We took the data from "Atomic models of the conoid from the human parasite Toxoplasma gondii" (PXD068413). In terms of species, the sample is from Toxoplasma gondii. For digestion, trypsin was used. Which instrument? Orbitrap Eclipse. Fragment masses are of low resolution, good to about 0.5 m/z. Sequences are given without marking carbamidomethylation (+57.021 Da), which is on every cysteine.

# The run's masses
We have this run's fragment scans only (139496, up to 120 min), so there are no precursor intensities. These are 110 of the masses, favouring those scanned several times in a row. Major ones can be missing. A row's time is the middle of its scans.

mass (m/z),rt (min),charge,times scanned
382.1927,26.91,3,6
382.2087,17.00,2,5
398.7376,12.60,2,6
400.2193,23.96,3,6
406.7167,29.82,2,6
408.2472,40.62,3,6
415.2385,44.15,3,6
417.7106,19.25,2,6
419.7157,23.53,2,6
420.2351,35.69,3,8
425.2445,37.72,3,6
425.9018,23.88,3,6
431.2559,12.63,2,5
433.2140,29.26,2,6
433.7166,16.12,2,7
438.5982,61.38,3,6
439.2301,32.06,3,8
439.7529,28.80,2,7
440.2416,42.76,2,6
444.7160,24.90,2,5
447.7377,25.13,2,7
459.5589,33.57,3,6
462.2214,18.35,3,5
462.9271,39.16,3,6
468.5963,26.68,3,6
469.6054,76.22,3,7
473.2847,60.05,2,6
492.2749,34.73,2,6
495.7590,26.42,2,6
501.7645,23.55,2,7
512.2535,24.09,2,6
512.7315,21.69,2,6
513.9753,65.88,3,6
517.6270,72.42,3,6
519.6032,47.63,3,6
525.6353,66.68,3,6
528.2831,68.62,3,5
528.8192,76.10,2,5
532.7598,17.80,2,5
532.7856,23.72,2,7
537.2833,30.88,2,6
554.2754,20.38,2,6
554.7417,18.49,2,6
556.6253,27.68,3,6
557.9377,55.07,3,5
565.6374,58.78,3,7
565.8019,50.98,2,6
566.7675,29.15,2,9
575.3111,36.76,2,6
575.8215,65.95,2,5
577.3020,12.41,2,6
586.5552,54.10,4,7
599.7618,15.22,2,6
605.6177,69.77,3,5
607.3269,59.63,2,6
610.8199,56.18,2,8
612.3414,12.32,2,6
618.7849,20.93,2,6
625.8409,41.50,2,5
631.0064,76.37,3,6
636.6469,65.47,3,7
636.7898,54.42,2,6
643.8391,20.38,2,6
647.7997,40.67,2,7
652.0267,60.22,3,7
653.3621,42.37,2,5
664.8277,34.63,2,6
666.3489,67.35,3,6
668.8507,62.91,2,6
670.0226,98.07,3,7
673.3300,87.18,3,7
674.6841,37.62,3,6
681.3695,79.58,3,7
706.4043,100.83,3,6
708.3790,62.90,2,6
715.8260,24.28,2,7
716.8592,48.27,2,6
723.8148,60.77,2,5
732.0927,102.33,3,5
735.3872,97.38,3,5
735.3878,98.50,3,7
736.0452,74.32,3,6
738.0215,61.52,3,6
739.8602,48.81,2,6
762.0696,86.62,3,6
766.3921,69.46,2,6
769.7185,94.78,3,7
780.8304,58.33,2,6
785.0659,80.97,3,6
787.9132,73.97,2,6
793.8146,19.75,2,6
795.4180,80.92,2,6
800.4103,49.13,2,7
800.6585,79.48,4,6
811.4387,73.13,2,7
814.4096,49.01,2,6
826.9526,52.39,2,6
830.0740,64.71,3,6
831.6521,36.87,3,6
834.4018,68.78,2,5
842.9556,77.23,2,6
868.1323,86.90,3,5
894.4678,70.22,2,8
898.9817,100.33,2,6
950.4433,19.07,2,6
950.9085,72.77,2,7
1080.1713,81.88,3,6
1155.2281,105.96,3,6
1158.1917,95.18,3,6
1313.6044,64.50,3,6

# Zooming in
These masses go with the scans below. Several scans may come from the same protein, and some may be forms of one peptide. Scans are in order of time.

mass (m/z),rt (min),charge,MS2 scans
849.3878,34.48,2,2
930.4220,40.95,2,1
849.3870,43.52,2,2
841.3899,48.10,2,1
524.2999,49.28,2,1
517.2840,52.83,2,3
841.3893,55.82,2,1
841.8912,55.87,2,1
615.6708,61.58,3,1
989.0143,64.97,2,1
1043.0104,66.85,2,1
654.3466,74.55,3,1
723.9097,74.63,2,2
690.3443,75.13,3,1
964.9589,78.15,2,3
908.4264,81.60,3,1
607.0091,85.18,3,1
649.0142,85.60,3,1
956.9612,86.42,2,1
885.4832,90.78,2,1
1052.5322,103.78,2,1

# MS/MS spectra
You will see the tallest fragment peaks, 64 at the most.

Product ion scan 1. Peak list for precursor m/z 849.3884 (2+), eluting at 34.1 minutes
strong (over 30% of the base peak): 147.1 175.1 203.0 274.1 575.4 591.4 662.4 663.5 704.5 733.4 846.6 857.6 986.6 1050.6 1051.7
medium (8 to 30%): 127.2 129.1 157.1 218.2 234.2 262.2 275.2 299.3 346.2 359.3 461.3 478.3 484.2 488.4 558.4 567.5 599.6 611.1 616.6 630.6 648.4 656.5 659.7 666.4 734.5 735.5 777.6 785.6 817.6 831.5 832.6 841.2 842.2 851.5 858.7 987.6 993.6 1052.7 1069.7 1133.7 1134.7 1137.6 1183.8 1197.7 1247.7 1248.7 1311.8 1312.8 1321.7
What each peak is: 129.1 y1-H2O, 147.1 y1, 175.1 a2, 203.0 b2, 218.2 y2, 274.1 b3, 346.2 y3, 359.3 a4, 461.3 y4, 484.2 b5-NH3, 575.4 y5, 599.6 y11 2+, 648.4 b6, 656.5 y12 2+, 662.4 y6, 663.5 y6 M+1, 733.4 y7, 734.5 y7 M+1, 846.6 y8, 993.6 y9, 1050.6 y10, 1197.7 y11, 1311.8 y12, 1312.8 y12 M+1
ID: AMALNM[Oxidation]GM[Oxidation]LASNDQAK
Reliability: 99%
Also possible: none in contention

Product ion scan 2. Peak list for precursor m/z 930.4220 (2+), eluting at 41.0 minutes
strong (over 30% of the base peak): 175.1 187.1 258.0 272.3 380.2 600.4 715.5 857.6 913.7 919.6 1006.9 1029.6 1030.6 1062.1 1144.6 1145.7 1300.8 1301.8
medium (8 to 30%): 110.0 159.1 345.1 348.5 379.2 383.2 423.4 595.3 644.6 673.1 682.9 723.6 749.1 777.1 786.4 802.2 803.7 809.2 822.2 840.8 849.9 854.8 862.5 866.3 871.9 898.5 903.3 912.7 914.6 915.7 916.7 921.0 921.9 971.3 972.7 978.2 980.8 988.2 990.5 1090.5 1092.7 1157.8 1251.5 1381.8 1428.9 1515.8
What each peak is: 159.1 a2, 175.1 y1, 187.1 b2, 258.0 b3, 272.3 y2, 345.1 b4, 600.4 y5, 715.5 y6, 786.4 y7, 802.2 y16 2+, 857.6 y8, 972.7 y9, 1029.6 y10, 1030.6 y10 M+1, 1144.6 y11, 1145.7 y11 M+1, 1300.8 y13, 1301.8 y13 M+1, 1428.9 y14, 1515.8 y15
ID: DAASSQGVDGDAADSLQPR
Reliability: 99%
Also possible: none in contention

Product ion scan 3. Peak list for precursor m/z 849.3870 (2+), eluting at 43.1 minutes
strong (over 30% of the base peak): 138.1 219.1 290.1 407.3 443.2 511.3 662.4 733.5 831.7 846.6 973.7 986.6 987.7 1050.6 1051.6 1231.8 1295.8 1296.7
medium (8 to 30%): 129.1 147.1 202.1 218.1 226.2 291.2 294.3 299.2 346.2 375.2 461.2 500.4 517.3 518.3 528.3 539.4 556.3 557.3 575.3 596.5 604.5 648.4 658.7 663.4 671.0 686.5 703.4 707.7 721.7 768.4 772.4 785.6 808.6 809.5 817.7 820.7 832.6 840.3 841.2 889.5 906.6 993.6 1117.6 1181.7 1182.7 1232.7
Same precursor as scan 1, but 9 min later. A modification may sit on another residue here, which would move the fragments between the two sites. Shared peaks include scan 1's y3, y4, y5, y6, y7, y8, y9 and y10.
What each peak is: 129.1 y1-H2O, 147.1 y1, 218.1 y2, 219.1 b2, 290.1 b3, 346.2 y3, 461.2 y4, 500.4 b5-NH3, 517.3 b5, 575.3 y5, 648.4 b6, 662.4 y6, 663.4 y6 M+1, 733.5 y7, 840.3 parent-H2O 2+, 846.6 y8, 993.6 y9, 1050.6 y10, 1051.6 y10 M+1, 1181.7 y11, 1295.8 y12, 1296.7 y12 M+1
ID: AM[Oxidation]ALNMGM[Oxidation]LASNDQAK
Reliability: 98%
Also possible: none in contention

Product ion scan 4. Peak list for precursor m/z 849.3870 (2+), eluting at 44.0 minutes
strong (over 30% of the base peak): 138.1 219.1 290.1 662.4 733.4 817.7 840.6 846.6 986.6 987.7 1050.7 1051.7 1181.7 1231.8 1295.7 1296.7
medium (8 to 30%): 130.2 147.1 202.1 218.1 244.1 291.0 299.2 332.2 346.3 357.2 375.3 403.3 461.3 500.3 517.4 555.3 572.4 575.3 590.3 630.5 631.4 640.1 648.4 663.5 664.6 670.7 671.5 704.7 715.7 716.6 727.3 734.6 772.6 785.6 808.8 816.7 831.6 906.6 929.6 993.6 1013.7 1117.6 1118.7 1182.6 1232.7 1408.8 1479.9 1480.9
The same precursor as scan 3. Shared peaks include scan 3's y5, y6, y7, y8, y9, y10, y11 and y12.
What each peak is: 130.2 y1-NH3, 147.1 y1, 218.1 y2, 219.1 b2, 290.1 b3, 346.3 y3, 375.3 a4, 403.3 b4, 461.3 y4, 500.3 b5-NH3, 517.4 b5, 575.3 y5, 630.5 b6-H2O, 648.4 b6, 662.4 y6, 663.5 y6 M+1, 733.4 y7, 734.6 y7 M+1, 840.6 parent-H2O 2+, 846.6 y8, 993.6 y9, 1050.7 y10, 1051.7 y10 M+1, 1181.7 y11, 1182.6 y11 M+1, 1295.7 y12, 1296.7 y12 M+1, 1408.8 y13, 1479.9 y14
ID: AM[Oxidation]ALNMGM[Oxidation]LASNDQAK
Reliability: 99%
Also possible: none in contention

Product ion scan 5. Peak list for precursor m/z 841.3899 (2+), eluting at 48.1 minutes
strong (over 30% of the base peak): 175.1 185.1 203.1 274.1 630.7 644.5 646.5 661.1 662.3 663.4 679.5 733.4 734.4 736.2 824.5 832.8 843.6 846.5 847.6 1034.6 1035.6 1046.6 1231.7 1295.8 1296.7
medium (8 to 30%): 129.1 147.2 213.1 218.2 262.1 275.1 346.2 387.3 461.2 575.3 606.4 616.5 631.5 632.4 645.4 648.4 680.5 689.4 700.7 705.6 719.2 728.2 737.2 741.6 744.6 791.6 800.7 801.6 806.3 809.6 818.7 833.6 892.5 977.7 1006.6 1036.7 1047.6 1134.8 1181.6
Compared with scan 3, this peptide measures about 15.99 Da lighter. Recurring here: scan 3's y2, y3, y4, y5, y6, y7, y8 and y11. Moved by the same mass: that scan's b2 to 203.1, b3 to 274.1, y9 to 977.7, y10 to 1034.6.
What each peak is: 129.1 y1-H2O, 147.2 y1, 175.1 a2, 185.1 b2-H2O, 203.1 b2, 218.2 y2, 274.1 b3, 346.2 y3, 387.3 b4, 461.2 y4, 575.3 y5, 648.4 b6 or y12 2+, 662.3 y6, 663.4 y6 M+1, 733.4 y7, 734.4 y7 M+1, 832.8 parent-H2O 2+, 846.5 y8, 847.6 y8 M+1, 977.7 y9, 1034.6 y10, 1035.6 y10 M+1, 1181.6 y11
ID: AMALNM[Oxidation]GMLASNDQAK
Reliability: 95%
Also possible: AMALNMGM[Oxidation]LASNDQAK (5%)

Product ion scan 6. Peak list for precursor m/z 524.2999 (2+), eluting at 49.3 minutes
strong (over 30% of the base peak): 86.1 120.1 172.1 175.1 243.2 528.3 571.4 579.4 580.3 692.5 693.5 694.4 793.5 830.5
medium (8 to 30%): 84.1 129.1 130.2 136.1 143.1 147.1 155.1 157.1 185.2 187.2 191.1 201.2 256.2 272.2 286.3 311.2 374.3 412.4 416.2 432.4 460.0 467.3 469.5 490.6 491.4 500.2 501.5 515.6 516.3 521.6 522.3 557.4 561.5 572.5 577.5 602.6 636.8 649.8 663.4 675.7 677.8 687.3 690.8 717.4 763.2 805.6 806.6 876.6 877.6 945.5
What each peak is: 86.1 imm. L/I, 136.1 imm. Y, 155.1 b2-NH3, 157.1 y1-H2O, 172.1 b2, 175.1 y1, 243.2 b3, 416.2 y3, 469.5 b5, 515.6 parent-H2O 2+, 579.4 y4, 580.3 y4 M+1, 692.5 y5, 693.5 y5 M+1, 805.6 y6, 806.6 y6 M+1, 876.6 y7
ID: GNALLYQIR
Reliability: 99%
Also possible: none in contention

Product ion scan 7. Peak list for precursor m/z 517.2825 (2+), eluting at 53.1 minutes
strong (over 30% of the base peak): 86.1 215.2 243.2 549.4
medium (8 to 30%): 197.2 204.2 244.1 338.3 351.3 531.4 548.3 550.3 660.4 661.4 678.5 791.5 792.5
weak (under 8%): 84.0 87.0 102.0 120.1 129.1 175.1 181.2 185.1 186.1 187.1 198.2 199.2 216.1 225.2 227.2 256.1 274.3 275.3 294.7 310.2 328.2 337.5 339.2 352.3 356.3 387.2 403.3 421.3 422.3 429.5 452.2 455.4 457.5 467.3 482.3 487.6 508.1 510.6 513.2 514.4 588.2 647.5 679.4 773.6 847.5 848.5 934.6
What each peak is: 86.1 imm. L/I, 120.1 imm. F, 204.2 y2, 215.2 a2, 225.2 b2-H2O, 243.2 b2, 328.2 a3, 338.3 b3-H2O, 351.3 y3, 352.3 y3 M+1, 356.3 b3, 452.2 y4, 467.3 b4-H2O, 531.4 y5-H2O, 549.4 y5, 550.3 y5 M+1, 660.4 y6-H2O, 678.5 y6, 679.4 y6 M+1, 791.5 y7, 792.5 y7 M+1
ID: ELLEPTFGK
Reliability: 99%
Also possible: none in contention

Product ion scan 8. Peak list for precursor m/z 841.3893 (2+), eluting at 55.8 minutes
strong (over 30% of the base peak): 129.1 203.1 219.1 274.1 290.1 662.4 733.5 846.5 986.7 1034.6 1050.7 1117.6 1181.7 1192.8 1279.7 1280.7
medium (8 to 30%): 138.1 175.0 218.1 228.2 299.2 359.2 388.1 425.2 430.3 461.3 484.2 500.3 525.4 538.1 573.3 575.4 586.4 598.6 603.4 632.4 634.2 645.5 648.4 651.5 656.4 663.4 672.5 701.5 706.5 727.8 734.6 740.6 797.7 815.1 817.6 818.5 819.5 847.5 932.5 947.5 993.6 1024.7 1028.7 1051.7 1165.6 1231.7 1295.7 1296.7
The same precursor as scan 5, but 8 min later. A modification may sit on another residue here, which would move the fragments between the two sites. Shared peaks include that scan's b2, b3, y4, y5, y6, y7, y8 and y11.
What each peak is: 203.1 b2, 274.1 b3, 359.2 a4, 461.3 y4, 575.4 y5, 632.4 b6, 648.4 y12 2+, 662.4 y6, 663.4 y6 M+1, 672.5 b7-NH3, 733.5 y7, 734.6 y7 M+1, 740.6 y14 2+, 818.5 b8-H2O, 819.5 b8-NH3, 846.5 y8, 847.5 y8 M+1, 932.5 b9-NH3, 993.6 y9, 1050.7 y10, 1051.7 y10 M+1, 1181.7 y11, 1295.7 y12, 1296.7 y12 M+1
ID: AMALNMGM[Oxidation]LASNDQAK
Reliability: 80%
Also possible: AMALNM[Oxidation]GMLASNDQAK (10%); AM[Oxidation]ALNMGMLASNDQAK (5%)

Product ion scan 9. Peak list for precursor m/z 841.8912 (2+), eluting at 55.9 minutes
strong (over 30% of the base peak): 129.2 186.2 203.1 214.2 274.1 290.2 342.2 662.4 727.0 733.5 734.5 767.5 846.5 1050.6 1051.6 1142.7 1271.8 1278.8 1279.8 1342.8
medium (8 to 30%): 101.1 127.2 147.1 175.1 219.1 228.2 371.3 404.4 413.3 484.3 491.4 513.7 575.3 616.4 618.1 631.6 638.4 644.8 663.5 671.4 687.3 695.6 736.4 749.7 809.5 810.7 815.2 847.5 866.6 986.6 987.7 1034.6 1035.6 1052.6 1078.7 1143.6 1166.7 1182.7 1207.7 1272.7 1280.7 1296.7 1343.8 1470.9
What each peak is: 129.2 y1-H2O, 147.1 y1, 175.1 a2, 203.1 b2, 274.1 b3, 484.3 b5-NH3, 575.3 y5, 662.4 y6, 663.5 y6 M+1, 687.3 b7-H2O, 733.5 y7, 846.5 y8, 847.5 y8 M+1, 1034.6 y10
ID: AMALNM[Oxidation]GMLASNDQAK via the M+1 peak
Reliability: 70%
Also possible: AMALNMGM[Oxidation]LASNDQAK via the M+1 peak (30%)

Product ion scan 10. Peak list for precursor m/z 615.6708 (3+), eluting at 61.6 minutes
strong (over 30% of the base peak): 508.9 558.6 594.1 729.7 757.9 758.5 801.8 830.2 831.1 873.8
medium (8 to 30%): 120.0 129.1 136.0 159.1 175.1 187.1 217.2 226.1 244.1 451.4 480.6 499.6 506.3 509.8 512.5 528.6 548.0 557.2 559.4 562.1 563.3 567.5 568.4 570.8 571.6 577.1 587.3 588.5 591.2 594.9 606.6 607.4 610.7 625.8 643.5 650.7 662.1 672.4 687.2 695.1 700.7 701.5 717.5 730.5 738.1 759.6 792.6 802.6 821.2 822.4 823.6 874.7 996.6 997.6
What each peak is: 120.0 imm. F, 159.1 a2, 175.1 y1, 187.1 b2, 226.1 b3-H2O, 244.1 b3, 508.9 y9 2+, 558.6 y10 2+, 563.3 y5, 594.1 y11 2+, 650.7 y12 2+, 729.7 y14 2+, 757.9 y15 2+, 801.8 y16 2+, 830.2 y17 2+, 873.8 y18 2+
ID: VSGSGGTLAVPSLRPSFGR
Reliability: 99%
Also possible: none in contention

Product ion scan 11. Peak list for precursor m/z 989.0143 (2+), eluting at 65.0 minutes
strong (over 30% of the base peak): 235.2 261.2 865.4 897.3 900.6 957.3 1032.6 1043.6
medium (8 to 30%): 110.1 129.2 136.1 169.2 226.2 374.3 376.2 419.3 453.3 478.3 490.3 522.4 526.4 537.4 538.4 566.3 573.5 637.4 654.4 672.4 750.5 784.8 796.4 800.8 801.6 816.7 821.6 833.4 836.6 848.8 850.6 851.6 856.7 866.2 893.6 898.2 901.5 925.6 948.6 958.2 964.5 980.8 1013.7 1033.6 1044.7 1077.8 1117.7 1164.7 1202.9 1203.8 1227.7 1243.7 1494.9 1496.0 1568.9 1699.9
What each peak is: 110.1 imm. H, 129.2 y1-H2O, 136.1 imm. Y, 261.2 y2, 374.3 y3, 419.3 b4, 490.3 b5, 537.4 y4, 637.4 b6, 750.5 b7, 796.4 y6-NH3, 897.3 y15 2+, 900.6 y7, 901.5 y7 M+1, 964.5 b9, 1013.7 y8, 1077.8 b10, 1164.7 b11, 1227.7 y10
ID: IAPHAM[Oxidation]ITLISM[Oxidation]EYLNK
Reliability: 99%
Also possible: none in contention

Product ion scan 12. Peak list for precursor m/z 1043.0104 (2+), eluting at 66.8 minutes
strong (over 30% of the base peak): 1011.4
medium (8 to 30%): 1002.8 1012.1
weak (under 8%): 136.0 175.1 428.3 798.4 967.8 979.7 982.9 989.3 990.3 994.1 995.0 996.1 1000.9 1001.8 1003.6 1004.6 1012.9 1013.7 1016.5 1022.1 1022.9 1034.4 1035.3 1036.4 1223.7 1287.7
What each peak is: 136.0 imm. Y, 175.1 y1, 428.3 a4, 798.4 y6
ID: REGIM[Oxidation]SLYTGYPTYYVR
Reliability: 60%
Also possible: none in contention

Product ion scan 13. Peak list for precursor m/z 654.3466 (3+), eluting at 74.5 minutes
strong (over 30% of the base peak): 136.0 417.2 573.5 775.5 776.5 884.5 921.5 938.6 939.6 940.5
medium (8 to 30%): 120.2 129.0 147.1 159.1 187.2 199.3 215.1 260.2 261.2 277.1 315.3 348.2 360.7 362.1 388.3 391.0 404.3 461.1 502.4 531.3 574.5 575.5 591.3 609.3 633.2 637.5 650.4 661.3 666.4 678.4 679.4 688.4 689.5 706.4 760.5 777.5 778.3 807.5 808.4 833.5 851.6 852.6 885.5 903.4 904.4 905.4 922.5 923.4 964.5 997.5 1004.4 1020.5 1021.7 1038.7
Compared with scan 11, this peptide measures about 16.00 Da lighter. Shared peaks include scan 11's b6 and b9. Shifted by that mass: that scan's y7 to 884.5, y8 to 997.5.
What each peak is: 136.0 imm. Y, 147.1 y1, 417.2 b8-H2O 2+, 637.5 b6, 666.4 y5, 851.6 b8, 852.6 b8 M+1, 884.5 y7, 885.5 y7 M+1, 964.5 b9, 997.5 y8
ID: IAPHAM[Oxidation]ITLISMEYLNK
Reliability: 99%
Also possible: none in contention

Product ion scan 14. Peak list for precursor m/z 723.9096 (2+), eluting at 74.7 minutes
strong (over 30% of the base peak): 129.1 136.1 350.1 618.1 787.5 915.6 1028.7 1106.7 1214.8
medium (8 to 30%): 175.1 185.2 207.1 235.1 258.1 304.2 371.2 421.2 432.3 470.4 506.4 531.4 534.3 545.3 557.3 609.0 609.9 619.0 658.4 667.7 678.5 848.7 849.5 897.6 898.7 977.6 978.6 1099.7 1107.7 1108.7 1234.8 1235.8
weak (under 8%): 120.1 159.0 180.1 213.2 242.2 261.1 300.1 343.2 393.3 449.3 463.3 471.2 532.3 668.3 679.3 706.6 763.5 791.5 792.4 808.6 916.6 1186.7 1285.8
What each peak is: 120.1 imm. F, 175.1 y1, 185.2 a2, 213.2 b2, 343.2 y2-H2O, 470.4 b4, 531.4 y4, 609.0 y10-H2O 2+, 618.1 y10 2+, 667.7 y11 2+, 678.5 y5, 679.3 y5 M+1, 791.5 y6, 848.7 y7, 849.5 y7 M+1, 898.7 b8-H2O, 977.6 y8, 1106.7 y9, 1107.7 y9 M+1, 1234.8 y10, 1235.8 y10 M+1
ID: IVKEEGLFGLWR
Reliability: 99%
Also possible: none in contention

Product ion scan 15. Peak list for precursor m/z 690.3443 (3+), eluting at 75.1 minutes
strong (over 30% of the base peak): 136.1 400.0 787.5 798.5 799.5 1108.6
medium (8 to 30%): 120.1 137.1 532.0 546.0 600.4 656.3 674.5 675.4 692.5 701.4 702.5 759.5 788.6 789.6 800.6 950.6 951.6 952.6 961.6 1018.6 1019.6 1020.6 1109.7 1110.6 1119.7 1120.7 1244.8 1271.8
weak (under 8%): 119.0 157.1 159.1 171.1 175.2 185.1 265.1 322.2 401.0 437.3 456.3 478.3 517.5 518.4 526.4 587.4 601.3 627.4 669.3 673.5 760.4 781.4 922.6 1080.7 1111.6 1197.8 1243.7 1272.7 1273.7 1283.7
What each peak is: 136.1 imm. Y, 157.1 y1-H2O, 175.2 y1, 400.0 y6 2+, 437.3 y3, 456.3 b4, 517.5 b9-H2O 2+, 526.4 b9 2+, 546.0 b10-H2O 2+, 587.4 b5, 600.4 y4, 601.3 y4 M+1, 627.4 b11-H2O 2+, 674.5 b6, 675.4 b6 M+1, 701.4 y5, 759.5 a7, 781.4 y6-NH3, 787.5 b7, 788.6 b7 M+1, 798.5 y6, 799.5 y6 M+1, 950.6 b8, 951.6 b8 M+1, 961.6 y7, 1018.6 y8, 1019.6 y8 M+1, 1108.6 b10, 1109.7 b10 M+1, 1119.7 y9, 1120.7 y9 M+1, 1271.8 b11, 1272.7 b11 M+1
ID: REGIMSLYTGYPTYYVR
Reliability: 99%
Also possible: none in contention

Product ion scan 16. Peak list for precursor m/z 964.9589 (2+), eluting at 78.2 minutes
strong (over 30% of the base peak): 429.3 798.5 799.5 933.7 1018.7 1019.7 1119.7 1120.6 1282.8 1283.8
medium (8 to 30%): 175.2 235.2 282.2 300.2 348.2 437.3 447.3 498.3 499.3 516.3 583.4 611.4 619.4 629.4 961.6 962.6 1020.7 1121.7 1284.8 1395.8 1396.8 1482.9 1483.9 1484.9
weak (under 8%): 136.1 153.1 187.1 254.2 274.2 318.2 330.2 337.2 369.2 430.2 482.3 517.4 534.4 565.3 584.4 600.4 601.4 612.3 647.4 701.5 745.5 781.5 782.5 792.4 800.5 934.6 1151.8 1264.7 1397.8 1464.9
Relative to scan 15, this peptide measures about 140.11 Da lighter. The peaks in common include scan 15's y1, y3, y4, y5, y6, y7, y8 and y9. Moved by the same mass: that scan's b5 to 447.3 (b4 here), b6 to 534.4 (b5 here), b7 to 647.4 (b6 here).
What each peak is: 136.1 imm. Y, 175.2 y1, 187.1 b2, 274.2 y2, 282.2 b3-H2O, 300.2 b3, 429.3 b4-H2O, 437.3 y3, 447.3 b4, 516.3 b5-H2O, 517.4 b5-H2O M+1, 534.4 b5, 583.4 y4-NH3, 600.4 y4, 619.4 a6, 629.4 b6-H2O, 647.4 b6, 701.5 y5, 781.5 y6-NH3, 792.4 b7-H2O, 798.5 y6, 799.5 y6 M+1, 961.6 y7, 962.6 y7 M+1, 1018.7 y8, 1019.7 y8 M+1, 1119.7 y9, 1120.6 y9 M+1, 1264.7 y10-H2O, 1282.8 y10, 1283.8 y10 M+1, 1395.8 y11, 1396.8 y11 M+1, 1482.9 y12, 1483.9 y12 M+1
ID: EGIM[Oxidation]SLYTGYPTYYVR
Reliability: 99%
Also possible: none in contention

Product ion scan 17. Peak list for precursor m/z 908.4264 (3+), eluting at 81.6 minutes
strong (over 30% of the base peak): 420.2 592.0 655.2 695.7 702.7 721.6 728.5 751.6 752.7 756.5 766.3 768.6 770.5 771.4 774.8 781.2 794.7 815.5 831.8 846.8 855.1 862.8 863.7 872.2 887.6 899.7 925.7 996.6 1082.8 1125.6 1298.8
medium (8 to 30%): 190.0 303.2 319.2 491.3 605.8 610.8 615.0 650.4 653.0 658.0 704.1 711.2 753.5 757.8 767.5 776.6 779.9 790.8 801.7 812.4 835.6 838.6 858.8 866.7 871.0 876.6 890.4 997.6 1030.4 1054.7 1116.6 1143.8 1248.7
What each peak is: 319.2 y3, 420.2 y4, 491.3 y5, 695.7 y13 2+, 751.6 y7, 838.6 y8, 887.6 b10, 925.7 y9, 996.6 y10, 1125.6 y11, 1143.8 b23-H2O 2+
ID: LSAM[Oxidation]AASPAACLSSTYEASSFLATGSR
Reliability: 90%
Also possible: none in contention

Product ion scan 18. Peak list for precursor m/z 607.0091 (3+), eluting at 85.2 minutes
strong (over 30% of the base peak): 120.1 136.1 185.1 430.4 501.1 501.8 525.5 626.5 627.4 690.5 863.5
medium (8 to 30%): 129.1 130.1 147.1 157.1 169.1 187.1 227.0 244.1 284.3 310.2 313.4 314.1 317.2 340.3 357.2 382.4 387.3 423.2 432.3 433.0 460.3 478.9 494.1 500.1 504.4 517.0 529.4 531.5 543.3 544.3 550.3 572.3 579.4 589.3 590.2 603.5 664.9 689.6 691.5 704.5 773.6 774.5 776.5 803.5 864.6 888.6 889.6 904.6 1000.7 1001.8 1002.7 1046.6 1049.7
What each peak is: 120.1 imm. F, 317.2 y3, 340.3 b3-NH3, 357.2 b3, 387.3 y7 2+, 430.4 y4, 529.4 y5, 543.3 b5, 626.5 y6, 627.4 y6 M+1, 690.5 b6, 691.5 b6 M+1, 773.6 y7, 803.5 b7, 888.6 y8, 889.6 y8 M+1, 1046.6 b9
ID: KVESVFLQDFPVLAAR
Reliability: 99%
Also possible: none in contention

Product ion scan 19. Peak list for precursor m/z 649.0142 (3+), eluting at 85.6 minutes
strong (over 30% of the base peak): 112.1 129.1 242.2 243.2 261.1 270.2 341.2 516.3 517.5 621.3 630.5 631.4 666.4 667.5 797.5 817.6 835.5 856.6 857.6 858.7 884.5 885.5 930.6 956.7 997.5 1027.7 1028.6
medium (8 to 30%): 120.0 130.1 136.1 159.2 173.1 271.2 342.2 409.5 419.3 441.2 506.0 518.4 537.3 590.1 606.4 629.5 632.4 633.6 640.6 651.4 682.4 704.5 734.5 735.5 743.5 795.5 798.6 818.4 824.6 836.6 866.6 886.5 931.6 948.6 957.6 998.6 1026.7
Compared with scan 13, this peptide measures about 16.00 Da lighter. The peaks in common include scan 13's y5, y7 and y8. Moved by the same mass: that scan's b6 to 621.3, b8 to 835.5, b9 to 948.6.
What each peak is: 136.1 imm. Y, 261.1 y2, 409.5 b8-H2O 2+, 419.3 b4, 537.3 y4, 606.4 y10 2+, 621.3 b6, 640.6 b12 2+, 666.4 y5, 734.5 b7, 735.5 b7 M+1, 797.5 y6, 835.5 b8, 836.6 b8 M+1, 884.5 y7, 885.5 y7 M+1, 948.6 b9, 997.5 y8, 998.6 y8 M+1
ID: IAPHAMITLISMEYLNK
Reliability: 99%
Also possible: none in contention

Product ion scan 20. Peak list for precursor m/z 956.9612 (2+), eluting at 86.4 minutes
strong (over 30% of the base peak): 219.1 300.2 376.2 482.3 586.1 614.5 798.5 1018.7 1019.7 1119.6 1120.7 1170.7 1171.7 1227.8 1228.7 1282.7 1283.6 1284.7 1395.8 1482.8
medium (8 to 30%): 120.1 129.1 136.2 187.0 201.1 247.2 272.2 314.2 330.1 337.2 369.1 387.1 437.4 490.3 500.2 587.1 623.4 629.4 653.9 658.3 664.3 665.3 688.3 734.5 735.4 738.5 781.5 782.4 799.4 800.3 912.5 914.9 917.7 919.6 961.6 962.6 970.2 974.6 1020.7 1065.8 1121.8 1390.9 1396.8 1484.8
Relative to scan 16, the neutral mass is about 16.00 Da lighter. The peaks in common include that scan's y3, y6, y7, y8, y9, y10, y11 and y12.
What each peak is: 136.2 imm. Y, 272.2 a3, 300.2 b3, 437.4 y3, 490.3 a5, 500.2 b5-H2O, 781.5 y6-NH3, 798.5 y6, 799.4 y6 M+1, 961.6 y7, 1018.7 y8, 1019.7 y8 M+1, 1119.6 y9, 1120.7 y9 M+1, 1282.7 y10, 1395.8 y11, 1396.8 y11 M+1, 1482.8 y12
ID: EGIMSLYTGYPTYYVR
Reliability: 99%
Also possible: none in contention

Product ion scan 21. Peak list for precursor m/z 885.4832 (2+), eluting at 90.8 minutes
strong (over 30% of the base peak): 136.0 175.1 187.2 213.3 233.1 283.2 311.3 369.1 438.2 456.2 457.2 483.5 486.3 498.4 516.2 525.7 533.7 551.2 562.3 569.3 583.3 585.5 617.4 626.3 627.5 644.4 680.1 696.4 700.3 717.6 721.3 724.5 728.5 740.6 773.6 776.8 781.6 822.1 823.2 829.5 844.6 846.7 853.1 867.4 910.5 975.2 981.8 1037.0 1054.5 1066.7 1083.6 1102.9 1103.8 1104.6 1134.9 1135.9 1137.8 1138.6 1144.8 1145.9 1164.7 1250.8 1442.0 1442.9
What each peak is: 136.0 imm. Y, 175.1 y1, 311.3 b3-H2O, 498.4 y4, 626.3 b6, 781.6 y6, 910.5 y7, 981.8 y8, 1144.8 y9, 1145.9 y9 M+1, 1442.0 y12, 1442.9 y12 M+1
ID: LSQPSIYAEPWPLLR
Reliability: 99%
Also possible: none in contention

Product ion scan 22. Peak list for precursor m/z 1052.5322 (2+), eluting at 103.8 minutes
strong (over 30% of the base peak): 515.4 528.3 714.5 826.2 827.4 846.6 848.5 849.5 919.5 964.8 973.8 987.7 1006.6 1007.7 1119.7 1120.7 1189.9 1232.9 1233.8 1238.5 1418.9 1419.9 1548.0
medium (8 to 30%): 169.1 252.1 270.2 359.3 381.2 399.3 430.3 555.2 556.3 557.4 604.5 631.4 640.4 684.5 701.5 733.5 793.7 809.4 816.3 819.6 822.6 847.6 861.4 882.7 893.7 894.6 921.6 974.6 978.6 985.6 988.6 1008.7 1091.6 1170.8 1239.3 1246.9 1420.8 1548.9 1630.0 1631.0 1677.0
What each peak is: 359.3 y3, 515.4 y5, 684.5 y7-NH3, 701.5 y7, 848.5 y8, 919.5 y9, 973.8 y19 2+, 985.6 b10, 1006.6 y10, 1007.7 y10 M+1, 1119.7 y11, 1120.7 y11 M+1, 1232.9 y12, 1233.8 y12 M+1, 1418.9 y14, 1419.9 y14 M+1, 1548.0 y15, 1548.9 y15 M+1, 1677.0 y16
ID: SAPATEEGEILSAFADGVLAR
Reliability: 99%
Also possible: none in contention

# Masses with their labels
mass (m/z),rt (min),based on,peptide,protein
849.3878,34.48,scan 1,AMALNM[Oxidation]GM[Oxidation]LASNDQAK,2-oxoglutarate/malate translocase OMT (A0A7J6K640)
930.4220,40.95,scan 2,DAASSQGVDGDAADSLQPR,WD-40 repeat protein (S8EWL0)
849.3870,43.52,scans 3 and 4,AM[Oxidation]ALNMGM[Oxidation]LASNDQAK,2-oxoglutarate/malate translocase OMT (A0A7J6K640)
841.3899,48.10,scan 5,AMALNM[Oxidation]GMLASNDQAK (site uncertain),2-oxoglutarate/malate translocase OMT (A0A7J6K640)
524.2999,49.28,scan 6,GNALLYQIR,WD-40 repeat protein (S8EWL0)
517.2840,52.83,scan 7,ELLEPTFGK,2-oxoglutarate/malate translocase OMT (A0A7J6K640)
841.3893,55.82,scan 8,AMALNMGM[Oxidation]LASNDQAK (site uncertain),2-oxoglutarate/malate translocase OMT (A0A7J6K640)
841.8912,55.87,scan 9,AMALNM[Oxidation]GMLASNDQAK via the M+1 peak (site uncertain),2-oxoglutarate/malate translocase OMT (A0A7J6K640)
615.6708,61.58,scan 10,VSGSGGTLAVPSLRPSFGR,Uncharacterized protein (A0A125YPU9)
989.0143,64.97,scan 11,IAPHAM[Oxidation]ITLISM[Oxidation]EYLNK,2-oxoglutarate/malate translocase OMT (A0A7J6K640)
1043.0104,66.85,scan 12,REGIM[Oxidation]SLYTGYPTYYVR (uncertain),"2-oxoglutarate/malate translocase OMT (A0A7J6K640), if the peptide is right"
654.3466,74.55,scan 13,IAPHAM[Oxidation]ITLISMEYLNK,2-oxoglutarate/malate translocase OMT (A0A7J6K640)
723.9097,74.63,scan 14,IVKEEGLFGLWR,2-oxoglutarate/malate translocase OMT (A0A7J6K640)
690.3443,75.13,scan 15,REGIMSLYTGYPTYYVR,2-oxoglutarate/malate translocase OMT (A0A7J6K640)
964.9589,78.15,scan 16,EGIM[Oxidation]SLYTGYPTYYVR,2-oxoglutarate/malate translocase OMT (A0A7J6K640)
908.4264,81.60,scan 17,LSAM[Oxidation]AASPAACLSSTYEASSFLATGSR,WD-40 repeat protein (S8EWL0)
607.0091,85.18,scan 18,KVESVFLQDFPVLAAR,WD-40 repeat protein (S8EWL0)
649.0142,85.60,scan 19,IAPHAMITLISMEYLNK,2-oxoglutarate/malate translocase OMT (A0A7J6K640)
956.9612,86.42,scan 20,EGIMSLYTGYPTYYVR,2-oxoglutarate/malate translocase OMT (A0A7J6K640)
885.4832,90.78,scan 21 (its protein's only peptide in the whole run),LSQPSIYAEPWPLLR,Uncharacterized protein (A0A125YKD4) (rests on one peptide)
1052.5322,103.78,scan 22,SAPATEEGEILSAFADGVLAR,Uncharacterized protein (A0A125YPU9)

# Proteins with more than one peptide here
- Scans 1, 3, 4, 5, 7, 8, 9, 11, 13, 14, 15, 16, 19 and 20: 6 peptides of 2-oxoglutarate/malate translocase OMT (TGRH88_077980, A0A7J6K640). These scans cover residues 181-192, 201-225 and 282-315 of its 323 residues. Scan 12 may belong here too.
- Scans 2, 6, 17 and 18: 4 peptides of WD-40 repeat protein (TGME49_234610, S8EWL0). These scans cover residues 145-163, 414-429, 571-597 and 691-699 of its 702 residues.
- Scans 10 and 22: 2 peptides of Uncharacterized protein (TGME49_250700, A0A125YPU9). These scans cover residues 572-590 and 1031-1051 of its 1509 residues.